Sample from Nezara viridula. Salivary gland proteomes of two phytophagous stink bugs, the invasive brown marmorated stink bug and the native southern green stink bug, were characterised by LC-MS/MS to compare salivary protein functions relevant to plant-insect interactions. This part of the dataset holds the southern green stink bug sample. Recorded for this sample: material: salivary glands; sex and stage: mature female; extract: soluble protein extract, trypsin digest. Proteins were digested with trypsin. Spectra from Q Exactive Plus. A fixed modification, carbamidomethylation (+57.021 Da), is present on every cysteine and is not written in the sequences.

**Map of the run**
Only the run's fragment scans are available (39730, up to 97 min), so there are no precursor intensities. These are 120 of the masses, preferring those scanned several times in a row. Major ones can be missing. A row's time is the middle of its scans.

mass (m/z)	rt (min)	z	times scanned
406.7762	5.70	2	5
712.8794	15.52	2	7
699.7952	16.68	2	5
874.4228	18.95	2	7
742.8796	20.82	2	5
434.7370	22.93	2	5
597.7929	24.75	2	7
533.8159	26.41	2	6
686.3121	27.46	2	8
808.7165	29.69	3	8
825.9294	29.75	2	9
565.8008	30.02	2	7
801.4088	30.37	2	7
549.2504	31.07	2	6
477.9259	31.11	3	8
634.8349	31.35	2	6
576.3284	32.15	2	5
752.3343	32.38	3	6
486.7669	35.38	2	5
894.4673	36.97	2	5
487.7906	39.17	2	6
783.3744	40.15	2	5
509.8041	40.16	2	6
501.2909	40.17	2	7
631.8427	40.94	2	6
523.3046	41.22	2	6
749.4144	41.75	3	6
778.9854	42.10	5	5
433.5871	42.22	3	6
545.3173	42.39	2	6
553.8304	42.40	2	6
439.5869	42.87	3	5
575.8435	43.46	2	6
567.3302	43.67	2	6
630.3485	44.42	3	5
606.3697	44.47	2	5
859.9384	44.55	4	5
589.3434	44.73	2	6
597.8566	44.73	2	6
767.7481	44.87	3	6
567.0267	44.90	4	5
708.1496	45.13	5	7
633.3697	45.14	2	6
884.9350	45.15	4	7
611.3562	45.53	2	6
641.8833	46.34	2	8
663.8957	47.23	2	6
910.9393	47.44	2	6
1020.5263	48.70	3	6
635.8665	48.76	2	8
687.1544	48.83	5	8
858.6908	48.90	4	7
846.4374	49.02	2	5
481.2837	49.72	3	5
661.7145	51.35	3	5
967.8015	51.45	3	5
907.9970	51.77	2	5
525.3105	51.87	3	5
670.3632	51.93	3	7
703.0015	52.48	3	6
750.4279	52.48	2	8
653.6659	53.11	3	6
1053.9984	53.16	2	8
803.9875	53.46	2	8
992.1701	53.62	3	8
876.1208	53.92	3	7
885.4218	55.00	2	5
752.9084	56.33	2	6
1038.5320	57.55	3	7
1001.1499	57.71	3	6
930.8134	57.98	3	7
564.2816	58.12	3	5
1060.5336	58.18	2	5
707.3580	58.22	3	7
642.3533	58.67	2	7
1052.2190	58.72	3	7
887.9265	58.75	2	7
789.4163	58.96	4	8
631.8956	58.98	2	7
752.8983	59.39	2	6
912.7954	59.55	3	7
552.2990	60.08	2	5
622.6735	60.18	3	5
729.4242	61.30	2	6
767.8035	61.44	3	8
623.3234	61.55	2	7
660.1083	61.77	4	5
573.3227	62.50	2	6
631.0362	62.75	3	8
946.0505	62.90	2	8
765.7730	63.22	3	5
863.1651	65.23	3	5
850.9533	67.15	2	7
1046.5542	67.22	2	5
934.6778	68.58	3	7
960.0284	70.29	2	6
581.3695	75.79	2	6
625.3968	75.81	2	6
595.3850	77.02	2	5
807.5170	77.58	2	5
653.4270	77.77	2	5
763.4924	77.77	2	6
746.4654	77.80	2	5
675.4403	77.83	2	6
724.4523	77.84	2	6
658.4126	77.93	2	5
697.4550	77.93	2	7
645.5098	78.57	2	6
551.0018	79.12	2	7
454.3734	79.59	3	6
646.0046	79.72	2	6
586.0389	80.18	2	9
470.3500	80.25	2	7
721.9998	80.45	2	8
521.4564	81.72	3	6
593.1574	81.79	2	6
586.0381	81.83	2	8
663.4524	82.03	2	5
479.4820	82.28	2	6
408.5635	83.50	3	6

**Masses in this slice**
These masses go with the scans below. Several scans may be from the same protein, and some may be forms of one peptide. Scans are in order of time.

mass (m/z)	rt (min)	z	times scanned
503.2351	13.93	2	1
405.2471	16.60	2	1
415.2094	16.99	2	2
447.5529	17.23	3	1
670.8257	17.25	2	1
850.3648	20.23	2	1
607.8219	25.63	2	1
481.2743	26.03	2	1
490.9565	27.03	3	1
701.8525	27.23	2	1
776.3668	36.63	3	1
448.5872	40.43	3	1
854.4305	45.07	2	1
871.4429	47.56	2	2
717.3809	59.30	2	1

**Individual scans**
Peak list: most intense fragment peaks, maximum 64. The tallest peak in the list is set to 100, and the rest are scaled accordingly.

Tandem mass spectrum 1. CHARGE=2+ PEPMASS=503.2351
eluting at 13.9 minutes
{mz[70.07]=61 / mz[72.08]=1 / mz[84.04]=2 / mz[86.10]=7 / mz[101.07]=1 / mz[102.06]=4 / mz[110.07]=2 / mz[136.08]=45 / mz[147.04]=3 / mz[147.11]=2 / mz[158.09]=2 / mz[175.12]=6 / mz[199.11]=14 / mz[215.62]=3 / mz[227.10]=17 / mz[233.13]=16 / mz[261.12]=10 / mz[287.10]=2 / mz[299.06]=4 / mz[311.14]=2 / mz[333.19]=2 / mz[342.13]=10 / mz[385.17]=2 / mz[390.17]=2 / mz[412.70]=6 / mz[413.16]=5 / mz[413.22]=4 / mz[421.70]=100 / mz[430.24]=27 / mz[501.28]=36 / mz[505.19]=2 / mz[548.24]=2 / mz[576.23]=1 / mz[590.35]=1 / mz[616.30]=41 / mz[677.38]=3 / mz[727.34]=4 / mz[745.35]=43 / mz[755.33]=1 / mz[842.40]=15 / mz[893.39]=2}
Ion assignments:
y1: 175.12
y3: 333.19
y4: 430.24
y4^2+: 215.62
y5: 501.28
y6: 616.30
y7: 745.35
y8: 842.40
y8^2+: 421.70
b2: 261.12
b3: 390.17
b4: 505.19
b5: 576.23
y1-NH3: 158.09
y4-NH3: 413.22
y7-H2O: 727.34
y8-H2O^2+: 412.70
a2: 233.13
a5: 548.24
internal PE-CO: 199.11
internal PE: 227.10
internal PED: 342.13
P immonium: 70.07
E-H2O immonium: 84.04
E immonium: 102.06
Y immonium: 136.08
Proposed sequence: YPEDAPSAR
Probability correct: 0.99

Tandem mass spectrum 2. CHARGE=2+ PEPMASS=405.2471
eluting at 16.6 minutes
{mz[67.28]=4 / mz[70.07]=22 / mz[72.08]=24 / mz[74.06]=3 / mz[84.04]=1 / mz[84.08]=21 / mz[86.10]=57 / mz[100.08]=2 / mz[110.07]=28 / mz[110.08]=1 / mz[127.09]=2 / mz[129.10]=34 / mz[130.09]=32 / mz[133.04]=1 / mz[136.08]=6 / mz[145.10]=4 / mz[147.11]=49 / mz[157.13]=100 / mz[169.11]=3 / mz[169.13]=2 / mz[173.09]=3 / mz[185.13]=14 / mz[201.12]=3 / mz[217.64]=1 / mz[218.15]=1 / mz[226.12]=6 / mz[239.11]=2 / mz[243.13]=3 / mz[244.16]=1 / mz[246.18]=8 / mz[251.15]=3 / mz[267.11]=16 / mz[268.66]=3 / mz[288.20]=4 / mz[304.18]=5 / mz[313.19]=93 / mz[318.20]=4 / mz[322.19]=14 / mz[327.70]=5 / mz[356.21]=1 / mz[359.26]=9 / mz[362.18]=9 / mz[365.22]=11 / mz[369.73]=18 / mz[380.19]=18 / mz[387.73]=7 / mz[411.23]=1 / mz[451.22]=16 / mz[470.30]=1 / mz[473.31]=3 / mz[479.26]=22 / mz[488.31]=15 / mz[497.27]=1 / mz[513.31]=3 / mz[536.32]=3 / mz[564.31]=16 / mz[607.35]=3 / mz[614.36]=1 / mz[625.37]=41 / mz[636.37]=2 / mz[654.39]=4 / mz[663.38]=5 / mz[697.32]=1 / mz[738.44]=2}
Ion assignments:
y1: 147.11
y2: 246.18
y3: 359.26
b2: 243.13
b3: 380.19
b4: 451.22
b4^2+: 226.12
b5: 564.31
b6: 663.38
y1-H2O: 129.10
y1-NH3: 130.09
b3-H2O: 362.18
a5: 536.32
internal LHA: 322.19
V immonium: 72.08
E-H2O immonium: 84.04
K-NH3 immonium: 84.08
L/I immonium: 86.10
H immonium: 110.07
Proposed sequence: ELHALVK
Probability correct: 0.75

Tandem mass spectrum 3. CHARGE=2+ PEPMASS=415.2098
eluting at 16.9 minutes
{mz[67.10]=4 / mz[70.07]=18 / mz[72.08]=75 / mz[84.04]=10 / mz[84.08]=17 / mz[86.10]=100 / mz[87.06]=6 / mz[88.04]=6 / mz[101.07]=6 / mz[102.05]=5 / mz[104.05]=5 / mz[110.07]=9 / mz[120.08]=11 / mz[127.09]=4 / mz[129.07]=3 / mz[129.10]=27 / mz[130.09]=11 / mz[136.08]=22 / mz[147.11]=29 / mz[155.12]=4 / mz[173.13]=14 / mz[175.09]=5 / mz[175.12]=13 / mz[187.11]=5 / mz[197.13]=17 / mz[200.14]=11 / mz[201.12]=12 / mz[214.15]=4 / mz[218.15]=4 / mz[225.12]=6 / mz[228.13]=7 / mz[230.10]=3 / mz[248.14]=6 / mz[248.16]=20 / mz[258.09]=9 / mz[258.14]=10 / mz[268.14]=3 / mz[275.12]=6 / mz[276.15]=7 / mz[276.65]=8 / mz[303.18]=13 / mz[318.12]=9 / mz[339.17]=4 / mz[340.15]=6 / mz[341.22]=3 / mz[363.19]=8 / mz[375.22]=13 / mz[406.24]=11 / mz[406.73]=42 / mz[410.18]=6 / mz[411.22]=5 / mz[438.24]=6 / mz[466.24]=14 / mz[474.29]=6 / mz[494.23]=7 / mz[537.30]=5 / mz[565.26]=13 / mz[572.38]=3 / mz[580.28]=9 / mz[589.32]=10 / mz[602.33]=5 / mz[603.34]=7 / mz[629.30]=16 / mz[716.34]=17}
Ion assignments: no ion series assigned
Proposed sequence: no confident match

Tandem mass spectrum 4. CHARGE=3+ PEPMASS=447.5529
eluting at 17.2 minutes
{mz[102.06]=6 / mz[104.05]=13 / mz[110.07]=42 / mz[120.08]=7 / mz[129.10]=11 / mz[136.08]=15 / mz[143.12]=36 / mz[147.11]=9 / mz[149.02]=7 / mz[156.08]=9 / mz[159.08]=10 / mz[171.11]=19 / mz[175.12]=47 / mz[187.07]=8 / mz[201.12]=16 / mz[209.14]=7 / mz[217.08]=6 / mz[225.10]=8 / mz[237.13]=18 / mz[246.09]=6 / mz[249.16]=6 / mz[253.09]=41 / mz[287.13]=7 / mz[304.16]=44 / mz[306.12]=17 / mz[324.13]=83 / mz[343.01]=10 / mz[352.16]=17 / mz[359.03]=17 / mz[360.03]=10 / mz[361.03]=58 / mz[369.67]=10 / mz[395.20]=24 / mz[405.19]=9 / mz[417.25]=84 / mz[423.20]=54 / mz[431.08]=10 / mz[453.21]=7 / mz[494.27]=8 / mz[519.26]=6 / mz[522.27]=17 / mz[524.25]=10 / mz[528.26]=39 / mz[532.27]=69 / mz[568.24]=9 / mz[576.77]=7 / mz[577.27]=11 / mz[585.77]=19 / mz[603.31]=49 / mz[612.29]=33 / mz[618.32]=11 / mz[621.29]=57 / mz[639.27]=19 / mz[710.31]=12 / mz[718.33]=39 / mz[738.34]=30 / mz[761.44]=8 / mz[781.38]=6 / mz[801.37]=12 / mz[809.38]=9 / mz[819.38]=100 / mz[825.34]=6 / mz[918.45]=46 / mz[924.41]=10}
Ion assignments:
y1: 175.12
y2: 304.16
y3: 417.25
y4: 532.27
y5: 603.31
y6: 718.33
y7: 819.38
y8: 918.45
y9^2+: 528.26
y10^2+: 585.77
y11^2+: 621.29
b2: 171.11
b4: 423.20
b5: 522.27
b7: 738.34
b7^2+: 369.67
b8: 809.38
b9: 924.41
y2-NH3: 287.13
y7-H2O: 801.37
y10-H2O^2+: 576.77
y11-H2O^2+: 612.29
a2: 143.12
a4: 395.20
a5: 494.27
a8: 781.38
internal AD-CO: 159.08
internal AD: 187.07
internal VT: 201.12
internal HV-CO: 209.14
internal TD: 217.08
internal DH-CO: 225.10
internal HV: 237.13
internal DH: 253.09
internal ADH: 324.13
internal DHV: 352.16
internal DHVT: 453.21
E immonium: 102.06
H immonium: 110.07
Proposed sequence: VADHVTDADLER
Probability correct: 0.99

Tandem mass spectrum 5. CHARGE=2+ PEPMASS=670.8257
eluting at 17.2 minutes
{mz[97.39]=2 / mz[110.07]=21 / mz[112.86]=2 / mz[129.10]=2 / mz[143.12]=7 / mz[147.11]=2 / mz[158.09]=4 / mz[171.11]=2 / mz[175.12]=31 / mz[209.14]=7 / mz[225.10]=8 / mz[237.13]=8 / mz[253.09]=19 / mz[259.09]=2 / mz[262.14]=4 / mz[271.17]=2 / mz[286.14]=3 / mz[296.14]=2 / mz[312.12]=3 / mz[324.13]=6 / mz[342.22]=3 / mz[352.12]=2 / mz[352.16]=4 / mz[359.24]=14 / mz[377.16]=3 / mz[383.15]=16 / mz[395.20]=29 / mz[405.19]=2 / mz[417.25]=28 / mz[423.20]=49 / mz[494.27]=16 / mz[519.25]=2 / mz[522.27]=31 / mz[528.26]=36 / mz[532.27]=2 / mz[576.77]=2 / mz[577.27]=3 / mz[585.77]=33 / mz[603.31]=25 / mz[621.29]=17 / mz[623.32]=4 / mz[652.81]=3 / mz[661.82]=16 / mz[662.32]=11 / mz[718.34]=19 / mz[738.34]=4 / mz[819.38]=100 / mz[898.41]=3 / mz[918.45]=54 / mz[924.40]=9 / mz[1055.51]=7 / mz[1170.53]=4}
The same neutral mass as scan 4, at another charge and at about the same time. Recurring here: that scan's y4, y5, y6, y7, y8, y9^2+, y10^2+ and y11^2+.
Ion assignments:
y1: 175.12
y3: 417.25
y4: 532.27
y5: 603.31
y6: 718.34
y7: 819.38
y8: 918.45
y9: 1055.51
y9^2+: 528.26
y10: 1170.53
y10^2+: 585.77
y11^2+: 621.29
b2: 171.11
b3: 286.14
b4: 423.20
b5: 522.27
b6: 623.32
b7: 738.34
b8^2+: 405.19
b9: 924.40
b10^2+: 519.25
y1-NH3: 158.09
y10-H2O^2+: 576.77
y10-NH3^2+: 577.27
a2: 143.12
a4: 395.20
a5: 494.27
precursor-H2O^2+: 661.82
precursor-NH3^2+: 662.32
internal HV-CO: 209.14
internal DH-CO: 225.10
internal HV: 237.13
internal DH: 253.09
internal ADH: 324.13
internal DHV: 352.16
H immonium: 110.07
Proposed sequence: VADHVTDADLER
Probability correct: 0.99

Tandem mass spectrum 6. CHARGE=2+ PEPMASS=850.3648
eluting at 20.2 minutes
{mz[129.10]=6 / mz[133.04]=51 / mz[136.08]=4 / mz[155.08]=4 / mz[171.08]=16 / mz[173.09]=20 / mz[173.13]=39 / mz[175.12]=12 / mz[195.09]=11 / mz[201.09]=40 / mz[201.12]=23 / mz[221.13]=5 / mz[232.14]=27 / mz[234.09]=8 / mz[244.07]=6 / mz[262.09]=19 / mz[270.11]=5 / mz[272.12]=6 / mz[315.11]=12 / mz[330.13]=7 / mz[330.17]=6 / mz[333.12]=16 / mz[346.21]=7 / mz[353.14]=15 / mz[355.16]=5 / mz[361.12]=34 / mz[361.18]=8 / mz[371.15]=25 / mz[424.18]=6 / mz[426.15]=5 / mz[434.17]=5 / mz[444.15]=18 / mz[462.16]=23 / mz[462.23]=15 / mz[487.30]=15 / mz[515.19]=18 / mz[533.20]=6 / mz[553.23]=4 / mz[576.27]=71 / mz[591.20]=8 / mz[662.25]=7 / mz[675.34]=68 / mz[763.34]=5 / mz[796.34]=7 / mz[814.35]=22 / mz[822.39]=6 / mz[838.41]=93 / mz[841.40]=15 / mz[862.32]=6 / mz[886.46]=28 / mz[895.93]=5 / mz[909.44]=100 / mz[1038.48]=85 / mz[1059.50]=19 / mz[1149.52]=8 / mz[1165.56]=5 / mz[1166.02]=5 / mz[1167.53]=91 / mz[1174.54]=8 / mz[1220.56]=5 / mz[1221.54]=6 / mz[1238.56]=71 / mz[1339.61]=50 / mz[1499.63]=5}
Ion assignments:
y1: 175.12
y2: 232.14
y3: 361.18
y4: 462.23
y5: 576.27
y6: 675.34
y7: 838.41
y8: 909.44
y9: 1038.48
y10: 1167.53
y11: 1238.56
y12: 1339.61
y13: 1499.63
b2: 201.09
b3: 361.12
b4: 462.16
b5: 533.20
b6: 662.25
b8: 862.32
y10-H2O: 1149.52
y11-H2O: 1220.56
y11-NH3: 1221.54
b4-H2O: 444.15
b5-H2O: 515.19
a2: 173.09
a3: 333.12
a4: 434.17
internal CT-CO: 234.09
internal CT-H2O: 244.07
internal CT: 262.09
internal AEE: 330.13
C(cam) immonium: 133.04
Y immonium: 136.08
Proposed sequence: AECTAEEAYVNTEGR
Probability correct: 0.99

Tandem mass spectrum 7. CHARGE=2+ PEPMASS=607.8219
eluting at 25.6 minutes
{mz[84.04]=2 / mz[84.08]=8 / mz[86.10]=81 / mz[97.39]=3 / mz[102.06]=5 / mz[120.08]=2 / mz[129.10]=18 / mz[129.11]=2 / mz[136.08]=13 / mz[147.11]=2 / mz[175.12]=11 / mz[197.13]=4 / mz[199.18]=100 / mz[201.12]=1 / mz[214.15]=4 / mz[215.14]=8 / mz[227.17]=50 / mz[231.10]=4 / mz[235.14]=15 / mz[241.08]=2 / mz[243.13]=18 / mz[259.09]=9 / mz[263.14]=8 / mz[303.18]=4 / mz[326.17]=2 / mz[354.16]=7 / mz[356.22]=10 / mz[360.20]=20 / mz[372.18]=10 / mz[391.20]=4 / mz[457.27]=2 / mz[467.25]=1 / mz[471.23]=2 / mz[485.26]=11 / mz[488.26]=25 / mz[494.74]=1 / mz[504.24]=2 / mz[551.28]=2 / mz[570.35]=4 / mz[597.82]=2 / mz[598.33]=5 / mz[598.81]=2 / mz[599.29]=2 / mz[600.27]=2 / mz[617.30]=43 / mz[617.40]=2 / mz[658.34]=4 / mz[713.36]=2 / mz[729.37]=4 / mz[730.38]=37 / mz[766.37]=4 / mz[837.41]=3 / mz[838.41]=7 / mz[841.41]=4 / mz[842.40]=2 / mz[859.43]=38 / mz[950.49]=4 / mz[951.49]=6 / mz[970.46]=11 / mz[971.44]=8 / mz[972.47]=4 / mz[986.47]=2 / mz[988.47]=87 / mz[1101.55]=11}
Ion assignments:
y1: 175.12
y2: 303.18
y3: 360.20
y4: 488.26
y5: 617.30
y6: 730.38
y7: 859.43
y8: 988.47
y8^2+: 494.74
y9: 1101.55
y9^2+: 551.28
b2: 227.17
b3: 356.22
b4: 485.26
y4-NH3: 471.23
y5-H2O: 599.29
y5-NH3: 600.27
y6-NH3: 713.36
y7-H2O: 841.41
y7-NH3: 842.40
y8-H2O: 970.46
y8-NH3: 971.44
b4-H2O: 467.25
b7-NH3: 838.41
a2: 199.18
a4: 457.27
precursor-H2O^2+: 598.81
internal LE-CO: 215.14
internal EE-CO: 231.10
internal EE-H2O: 241.08
internal LE: 243.13
internal EE: 259.09
internal LEE-H2O: 354.16
internal LEE: 372.18
E-H2O immonium: 84.04
L/I immonium: 86.10
E immonium: 102.06
Proposed sequence: LLEELEQGQR
Probability correct: 0.99

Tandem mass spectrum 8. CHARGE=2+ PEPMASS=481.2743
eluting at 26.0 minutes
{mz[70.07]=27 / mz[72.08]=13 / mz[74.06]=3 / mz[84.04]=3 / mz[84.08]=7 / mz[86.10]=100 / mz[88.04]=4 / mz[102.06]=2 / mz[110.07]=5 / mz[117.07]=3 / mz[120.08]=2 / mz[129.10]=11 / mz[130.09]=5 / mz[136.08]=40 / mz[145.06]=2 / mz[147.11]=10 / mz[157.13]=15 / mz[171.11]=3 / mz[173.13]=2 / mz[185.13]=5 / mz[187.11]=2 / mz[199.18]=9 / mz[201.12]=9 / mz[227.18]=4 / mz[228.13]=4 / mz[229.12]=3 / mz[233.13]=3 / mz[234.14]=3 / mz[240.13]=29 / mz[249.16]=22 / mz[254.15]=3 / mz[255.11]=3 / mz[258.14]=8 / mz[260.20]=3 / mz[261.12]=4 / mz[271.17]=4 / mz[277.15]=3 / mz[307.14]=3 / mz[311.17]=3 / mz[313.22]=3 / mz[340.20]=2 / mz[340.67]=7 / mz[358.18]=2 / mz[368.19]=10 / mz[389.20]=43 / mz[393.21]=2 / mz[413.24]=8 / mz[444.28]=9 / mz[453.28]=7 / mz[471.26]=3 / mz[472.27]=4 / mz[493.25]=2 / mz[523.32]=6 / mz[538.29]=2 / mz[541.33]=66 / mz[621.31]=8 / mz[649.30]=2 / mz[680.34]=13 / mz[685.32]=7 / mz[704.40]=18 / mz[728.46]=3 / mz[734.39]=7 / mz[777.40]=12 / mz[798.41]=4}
Ion assignments:
y1: 147.11
y2: 234.14
y4: 444.28
y5: 541.33
y5^2+: 271.17
y6: 704.40
b2: 145.06
b3: 258.14
y1-H2O: 129.10
y1-NH3: 130.09
y5-H2O: 523.32
b3-H2O: 240.13
a2: 117.07
precursor-H2O^2+: 472.27
internal SL-CO: 173.13
internal SL: 201.12
internal YP-CO: 233.13
internal LY-CO: 249.16
internal YP: 261.12
internal LY: 277.15
internal YPP: 358.18
internal LYPP: 471.26
P immonium: 70.07
K-NH3 immonium: 84.08
L/I immonium: 86.10
Y immonium: 136.08
Proposed sequence: GSLYPPLSK
Probability correct: 0.70

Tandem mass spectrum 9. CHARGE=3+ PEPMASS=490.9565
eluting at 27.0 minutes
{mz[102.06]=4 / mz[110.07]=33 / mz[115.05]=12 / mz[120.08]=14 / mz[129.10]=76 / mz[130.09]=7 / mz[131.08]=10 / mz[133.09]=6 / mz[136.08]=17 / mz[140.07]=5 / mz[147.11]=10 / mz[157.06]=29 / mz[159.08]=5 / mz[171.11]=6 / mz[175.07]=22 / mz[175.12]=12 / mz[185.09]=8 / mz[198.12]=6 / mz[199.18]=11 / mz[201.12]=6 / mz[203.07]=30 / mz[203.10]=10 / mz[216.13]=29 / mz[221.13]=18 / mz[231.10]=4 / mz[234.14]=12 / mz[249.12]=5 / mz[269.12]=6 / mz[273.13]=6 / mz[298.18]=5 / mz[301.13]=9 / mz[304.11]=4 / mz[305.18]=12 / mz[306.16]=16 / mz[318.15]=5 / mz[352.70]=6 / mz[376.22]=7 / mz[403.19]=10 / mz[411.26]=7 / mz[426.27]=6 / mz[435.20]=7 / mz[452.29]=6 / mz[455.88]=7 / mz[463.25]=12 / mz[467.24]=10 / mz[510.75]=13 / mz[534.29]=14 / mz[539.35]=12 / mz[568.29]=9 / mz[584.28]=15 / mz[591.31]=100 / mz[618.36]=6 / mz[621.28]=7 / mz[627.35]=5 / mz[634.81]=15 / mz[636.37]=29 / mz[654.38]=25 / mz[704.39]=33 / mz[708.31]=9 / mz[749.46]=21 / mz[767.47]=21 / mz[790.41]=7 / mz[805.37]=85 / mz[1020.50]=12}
Ion assignments:
y1: 147.11
y2: 234.14
y3: 305.18
y4: 376.22
y5: 463.25
y6: 534.29
y7: 591.31
y8: 704.39
y8^2+: 352.70
b6: 654.38
b7: 767.47
y1-H2O: 129.10
y1-NH3: 130.09
y2-H2O: 216.13
b6-H2O: 636.37
b7-H2O: 749.46
a1: 102.06
a2: 201.12
internal PSI: 298.18
internal PSIL: 411.26
internal KPSI: 426.27
Proposed sequence: EVKPSILIGASAASK
Probability correct: 0.99
Likely also present: SDTFSKPSWEMR [z=3] - y1 175.12, b2 203.07, b3 304.11, y2 306.16, y3 435.20, y4 621.28, y5 708.31, y6 805.37, y8 1020.50

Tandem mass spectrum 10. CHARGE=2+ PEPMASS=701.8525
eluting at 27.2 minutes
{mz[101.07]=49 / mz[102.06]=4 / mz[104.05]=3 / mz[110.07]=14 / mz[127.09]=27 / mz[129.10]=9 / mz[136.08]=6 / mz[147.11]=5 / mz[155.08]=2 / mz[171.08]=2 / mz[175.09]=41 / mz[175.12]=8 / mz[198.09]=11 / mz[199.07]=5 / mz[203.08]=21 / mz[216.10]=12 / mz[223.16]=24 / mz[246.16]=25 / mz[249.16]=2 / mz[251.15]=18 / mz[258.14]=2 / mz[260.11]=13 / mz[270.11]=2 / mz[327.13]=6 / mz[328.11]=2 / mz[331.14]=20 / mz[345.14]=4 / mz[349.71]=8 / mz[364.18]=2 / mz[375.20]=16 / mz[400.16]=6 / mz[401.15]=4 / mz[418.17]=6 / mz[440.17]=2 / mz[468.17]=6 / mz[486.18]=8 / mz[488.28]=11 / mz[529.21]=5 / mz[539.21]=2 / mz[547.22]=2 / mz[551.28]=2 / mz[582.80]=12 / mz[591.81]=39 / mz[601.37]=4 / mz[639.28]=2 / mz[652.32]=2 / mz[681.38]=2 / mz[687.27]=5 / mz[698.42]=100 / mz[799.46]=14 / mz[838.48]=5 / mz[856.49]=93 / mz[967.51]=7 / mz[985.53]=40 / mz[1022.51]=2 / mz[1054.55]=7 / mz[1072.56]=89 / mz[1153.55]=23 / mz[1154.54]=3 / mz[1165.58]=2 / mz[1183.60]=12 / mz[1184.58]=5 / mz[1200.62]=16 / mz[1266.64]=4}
Ion assignments:
y1: 175.12
y2: 246.16
y3: 375.20
y4: 488.28
y5: 601.37
y6: 698.42
y6^2+: 349.71
y7: 799.46
y8: 856.49
y9: 985.53
y10: 1072.56
y11: 1200.62
b2: 203.08
b3: 331.14
b4: 418.17
b5: 547.22
y8-H2O: 838.48
y9-H2O: 967.51
y10-H2O: 1054.55
y11-NH3: 1183.60
y11-H2O^2+: 591.81
b4-H2O: 400.16
b4-NH3: 401.15
b5-H2O: 529.21
b7-H2O: 687.27
a2: 175.09
internal QS-H2O: 198.09
internal QS: 216.10
internal MQ: 260.11
internal QSE-H2O: 327.13
internal QSE: 345.14
Q immonium: 101.07
E immonium: 102.06
M immonium: 104.05
Proposed sequence: AMQSEGTPLLEAR
Probability correct: 0.99

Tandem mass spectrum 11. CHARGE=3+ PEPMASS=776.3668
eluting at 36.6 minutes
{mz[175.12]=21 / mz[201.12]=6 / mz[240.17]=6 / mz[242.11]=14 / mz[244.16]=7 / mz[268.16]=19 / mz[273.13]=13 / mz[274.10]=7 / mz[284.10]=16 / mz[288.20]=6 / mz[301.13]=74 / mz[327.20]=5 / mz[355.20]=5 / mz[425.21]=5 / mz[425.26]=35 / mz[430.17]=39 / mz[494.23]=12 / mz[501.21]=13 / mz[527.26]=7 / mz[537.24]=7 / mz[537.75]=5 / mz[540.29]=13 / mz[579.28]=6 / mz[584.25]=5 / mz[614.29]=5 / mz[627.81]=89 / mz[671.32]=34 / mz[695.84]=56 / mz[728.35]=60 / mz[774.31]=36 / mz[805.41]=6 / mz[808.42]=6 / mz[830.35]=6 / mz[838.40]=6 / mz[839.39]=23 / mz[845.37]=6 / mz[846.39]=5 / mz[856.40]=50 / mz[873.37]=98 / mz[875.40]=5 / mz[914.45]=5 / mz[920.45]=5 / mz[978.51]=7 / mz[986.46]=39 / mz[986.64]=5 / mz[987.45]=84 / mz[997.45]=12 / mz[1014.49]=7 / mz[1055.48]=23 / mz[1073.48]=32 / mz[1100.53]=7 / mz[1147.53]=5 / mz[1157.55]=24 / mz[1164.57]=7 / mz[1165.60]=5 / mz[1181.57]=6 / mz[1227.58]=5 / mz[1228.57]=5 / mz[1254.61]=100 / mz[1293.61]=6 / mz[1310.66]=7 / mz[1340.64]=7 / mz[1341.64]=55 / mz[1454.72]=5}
Ion assignments:
y1: 175.12
y2: 288.20
y3: 425.26
y4: 540.29
y5: 671.32
y6: 728.35
y7: 856.40
y8: 987.45
y8^2+: 494.23
y9: 1100.53
y10: 1157.55
y10^2+: 579.28
y11: 1254.61
y11^2+: 627.81
y12: 1341.64
y13: 1454.72
b2: 301.13
b3: 430.17
b4: 501.21
b7: 774.31
b8: 873.37
b9: 986.46
b10: 1073.48
b10^2+: 537.24
b12: 1227.58
b12^2+: 614.29
b13: 1340.64
y7-H2O: 838.40
y7-NH3: 839.39
b5-H2O: 584.25
b10-H2O: 1055.48
a2: 273.13
a8: 845.37
internal IS: 201.12
internal SPG: 242.11
internal PGL: 268.16
internal TGD: 274.10
internal ISPG: 355.20
internal PGLMQ: 527.26
Proposed sequence: YHEATGDVISPGLMQGMDHIR
Probability correct: 0.99

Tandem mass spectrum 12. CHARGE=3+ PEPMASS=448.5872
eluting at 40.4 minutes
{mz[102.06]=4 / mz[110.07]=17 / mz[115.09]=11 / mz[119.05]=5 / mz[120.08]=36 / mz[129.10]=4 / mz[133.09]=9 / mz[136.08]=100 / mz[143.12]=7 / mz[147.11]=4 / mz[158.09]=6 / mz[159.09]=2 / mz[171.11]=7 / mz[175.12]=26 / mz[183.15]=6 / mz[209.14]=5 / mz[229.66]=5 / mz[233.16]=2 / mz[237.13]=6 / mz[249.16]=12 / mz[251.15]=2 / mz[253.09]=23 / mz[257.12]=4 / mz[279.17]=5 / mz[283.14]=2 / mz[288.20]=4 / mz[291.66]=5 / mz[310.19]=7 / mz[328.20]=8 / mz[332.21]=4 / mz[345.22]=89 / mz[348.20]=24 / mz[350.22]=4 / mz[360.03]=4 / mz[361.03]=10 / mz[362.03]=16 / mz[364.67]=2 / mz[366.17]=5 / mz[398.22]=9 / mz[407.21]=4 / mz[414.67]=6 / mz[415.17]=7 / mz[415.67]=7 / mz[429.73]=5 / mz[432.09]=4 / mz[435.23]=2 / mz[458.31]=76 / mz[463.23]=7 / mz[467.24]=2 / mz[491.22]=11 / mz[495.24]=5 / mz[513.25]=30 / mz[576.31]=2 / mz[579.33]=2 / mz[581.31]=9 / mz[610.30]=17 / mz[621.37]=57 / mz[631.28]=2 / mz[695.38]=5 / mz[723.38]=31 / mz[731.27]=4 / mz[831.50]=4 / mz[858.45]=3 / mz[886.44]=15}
Ion assignments:
y1: 175.12
y2: 288.20
y3: 345.22
y4: 458.31
y4^2+: 229.66
y5: 621.37
y7: 831.50
b3: 398.22
b4: 513.25
b4^2+: 257.12
b5: 610.30
b6: 723.38
b7: 886.44
y1-NH3: 158.09
y3-NH3: 328.20
b4-H2O: 495.24
b10-H2O^2+: 576.31
a2: 233.16
a7: 858.45
internal IG-CO: 143.12
internal IG: 171.11
internal LH: 251.15
internal HD: 253.09
internal LHD: 366.17
internal LHDP: 463.23
H immonium: 110.07
F immonium: 120.08
Y immonium: 136.08
Proposed sequence: FLHDPLYIGLR
Probability correct: 0.99

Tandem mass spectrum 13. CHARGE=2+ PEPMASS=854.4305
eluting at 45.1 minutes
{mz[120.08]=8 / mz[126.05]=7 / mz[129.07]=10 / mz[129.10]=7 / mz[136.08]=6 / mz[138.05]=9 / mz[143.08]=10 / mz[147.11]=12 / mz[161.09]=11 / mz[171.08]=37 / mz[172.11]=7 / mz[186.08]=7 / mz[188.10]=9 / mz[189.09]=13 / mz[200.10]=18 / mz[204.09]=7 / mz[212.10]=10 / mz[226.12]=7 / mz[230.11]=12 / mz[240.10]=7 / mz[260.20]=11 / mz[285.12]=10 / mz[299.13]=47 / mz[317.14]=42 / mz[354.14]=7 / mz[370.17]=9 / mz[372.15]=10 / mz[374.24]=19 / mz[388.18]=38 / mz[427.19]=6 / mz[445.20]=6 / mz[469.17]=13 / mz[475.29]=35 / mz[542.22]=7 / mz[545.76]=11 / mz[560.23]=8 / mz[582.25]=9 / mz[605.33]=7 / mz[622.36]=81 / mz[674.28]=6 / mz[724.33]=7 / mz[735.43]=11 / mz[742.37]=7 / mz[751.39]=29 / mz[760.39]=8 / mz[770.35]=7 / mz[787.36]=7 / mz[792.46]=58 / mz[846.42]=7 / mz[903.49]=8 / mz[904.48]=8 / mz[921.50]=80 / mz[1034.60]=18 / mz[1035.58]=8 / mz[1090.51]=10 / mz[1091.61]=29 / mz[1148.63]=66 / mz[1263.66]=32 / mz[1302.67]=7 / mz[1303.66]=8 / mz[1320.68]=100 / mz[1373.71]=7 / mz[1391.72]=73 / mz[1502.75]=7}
Ion assignments:
y1: 147.11
y10: 1263.66
y11: 1320.68
y12: 1391.72
b4: 317.14
b5: 388.18
b6: 445.20
y1-H2O: 129.10
y11-H2O: 1302.67
y11-NH3: 1303.66
y12-H2O: 1373.71
b4-H2O: 299.13
b5-H2O: 370.17
b6-H2O: 427.19
internal AAG: 200.10
internal SAA-H2O: 212.10
internal SAA: 230.11
Proposed sequence: SSAAAGLCSWVINIMK
Probability correct: 0.85

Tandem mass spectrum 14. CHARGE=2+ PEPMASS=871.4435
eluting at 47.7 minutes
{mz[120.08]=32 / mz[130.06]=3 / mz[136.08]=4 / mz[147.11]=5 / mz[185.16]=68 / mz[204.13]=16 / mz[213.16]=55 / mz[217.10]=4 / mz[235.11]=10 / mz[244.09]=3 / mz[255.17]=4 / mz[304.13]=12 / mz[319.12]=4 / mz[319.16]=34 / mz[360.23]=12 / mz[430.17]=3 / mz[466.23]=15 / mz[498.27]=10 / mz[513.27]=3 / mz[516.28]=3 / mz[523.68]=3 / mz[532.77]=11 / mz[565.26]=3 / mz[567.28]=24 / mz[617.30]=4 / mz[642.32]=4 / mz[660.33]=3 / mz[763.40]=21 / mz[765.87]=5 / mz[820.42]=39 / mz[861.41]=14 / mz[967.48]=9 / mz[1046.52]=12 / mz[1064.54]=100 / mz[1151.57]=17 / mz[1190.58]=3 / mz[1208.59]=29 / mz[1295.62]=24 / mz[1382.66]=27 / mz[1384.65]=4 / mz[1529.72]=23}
Ion assignments:
y1: 147.11
y2: 204.13
y3: 319.16
y4: 466.23
y5: 567.28
y7: 763.40
y8: 820.42
y9: 967.48
y10: 1064.54
y10^2+: 532.77
y11: 1151.57
y12: 1208.59
y13: 1295.62
y14: 1382.66
y15: 1529.72
b2: 213.16
b3: 360.23
y10-H2O: 1046.52
y12-H2O: 1190.58
b5-H2O: 516.28
b7-H2O: 660.33
a2: 185.16
internal FS-H2O: 217.10
internal FS: 235.11
internal SSGS: 319.12
internal PFGPV: 498.27
F immonium: 120.08
Proposed sequence: VIFSSGSPFGPVTFN(deam)GK
Probability correct: 0.99

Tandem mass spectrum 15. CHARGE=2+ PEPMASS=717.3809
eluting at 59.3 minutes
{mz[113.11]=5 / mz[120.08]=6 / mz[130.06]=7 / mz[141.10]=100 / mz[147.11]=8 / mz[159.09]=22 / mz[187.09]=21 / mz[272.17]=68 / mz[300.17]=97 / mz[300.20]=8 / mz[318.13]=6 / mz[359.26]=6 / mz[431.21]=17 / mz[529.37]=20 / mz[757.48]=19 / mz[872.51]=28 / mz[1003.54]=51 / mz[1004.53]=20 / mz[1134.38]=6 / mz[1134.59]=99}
Ion assignments:
y1: 147.11
y3: 359.26
y5: 529.37
y7: 757.48
y8: 872.51
y9: 1003.54
y10: 1134.59
b2: 300.17
b3: 431.21
a2: 272.17
internal WM: 318.13
W immonium: 159.09
Proposed sequence: IWMMDIDGLLVK
Probability correct: 0.99

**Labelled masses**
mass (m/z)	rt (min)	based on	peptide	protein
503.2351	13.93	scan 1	YPEDAPSAR	UBC core domain-containing protein (A0A9P0MJV8)
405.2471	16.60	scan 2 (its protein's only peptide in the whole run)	ELHALVK (uncertain)	MAGUK p55 subfamily member 7 (A0A9P0GWJ3), if the peptide is right (rests on one peptide)
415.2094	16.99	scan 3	no label	-
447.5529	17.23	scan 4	VADHVTDADLER	Malic enzyme (A0A9P0HMS0)
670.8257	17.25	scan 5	VADHVTDADLER	Malic enzyme (A0A9P0HMS0)
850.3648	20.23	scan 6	AECTAEEAYVNTEGR	Malic enzyme (A0A9P0HMS0)
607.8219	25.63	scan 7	LLEELEQGQR	UBC core domain-containing protein (A0A9P0MJV8)
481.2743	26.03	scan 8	GSLYPPLSK (uncertain)	Malic enzyme (A0A9P0HMS0), if the peptide is right
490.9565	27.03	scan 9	EVKPSILIGASAASK	Malic enzyme (A0A9P0HMS0)
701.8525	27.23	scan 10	AMQSEGTPLLEAR	Malic enzyme (A0A9P0HMS0)
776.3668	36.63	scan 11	YHEATGDVISPGLMQGMDHIR	Malic enzyme (A0A9P0HMS0)
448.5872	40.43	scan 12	FLHDPLYIGLR	Malic enzyme (A0A9P0HMS0)
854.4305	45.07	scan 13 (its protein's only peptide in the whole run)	SSAAAGLCSWVINIMK	Uncharacterized protein (A0A9P0HA12) (rests on one peptide)
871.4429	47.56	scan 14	VIFSSGSPFGPVTFN(deam)GK	Malic enzyme (A0A9P0HMS0)
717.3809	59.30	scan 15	IWMMDIDGLLVK	Malic enzyme (A0A9P0HMS0)

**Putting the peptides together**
- Scans 1 and 7: 2 peptides of UBC core domain-containing protein (NEZAVI_LOCUS8925, A0A9P0MJV8). These scans cover residues 16-25 and 74-82 of its 137 residues.
- Scans 4, 5, 6, 9, 10, 11, 12, 14 and 15: 8 peptides of Malic enzyme (NEZAVI_LOCUS13784, A0A9P0HMS0). These scans cover residues 36-56, 238-248, 352-364, 367-378, 408-422, 451-482 and 522-533 of its 617 residues. Scan 8 may belong here too.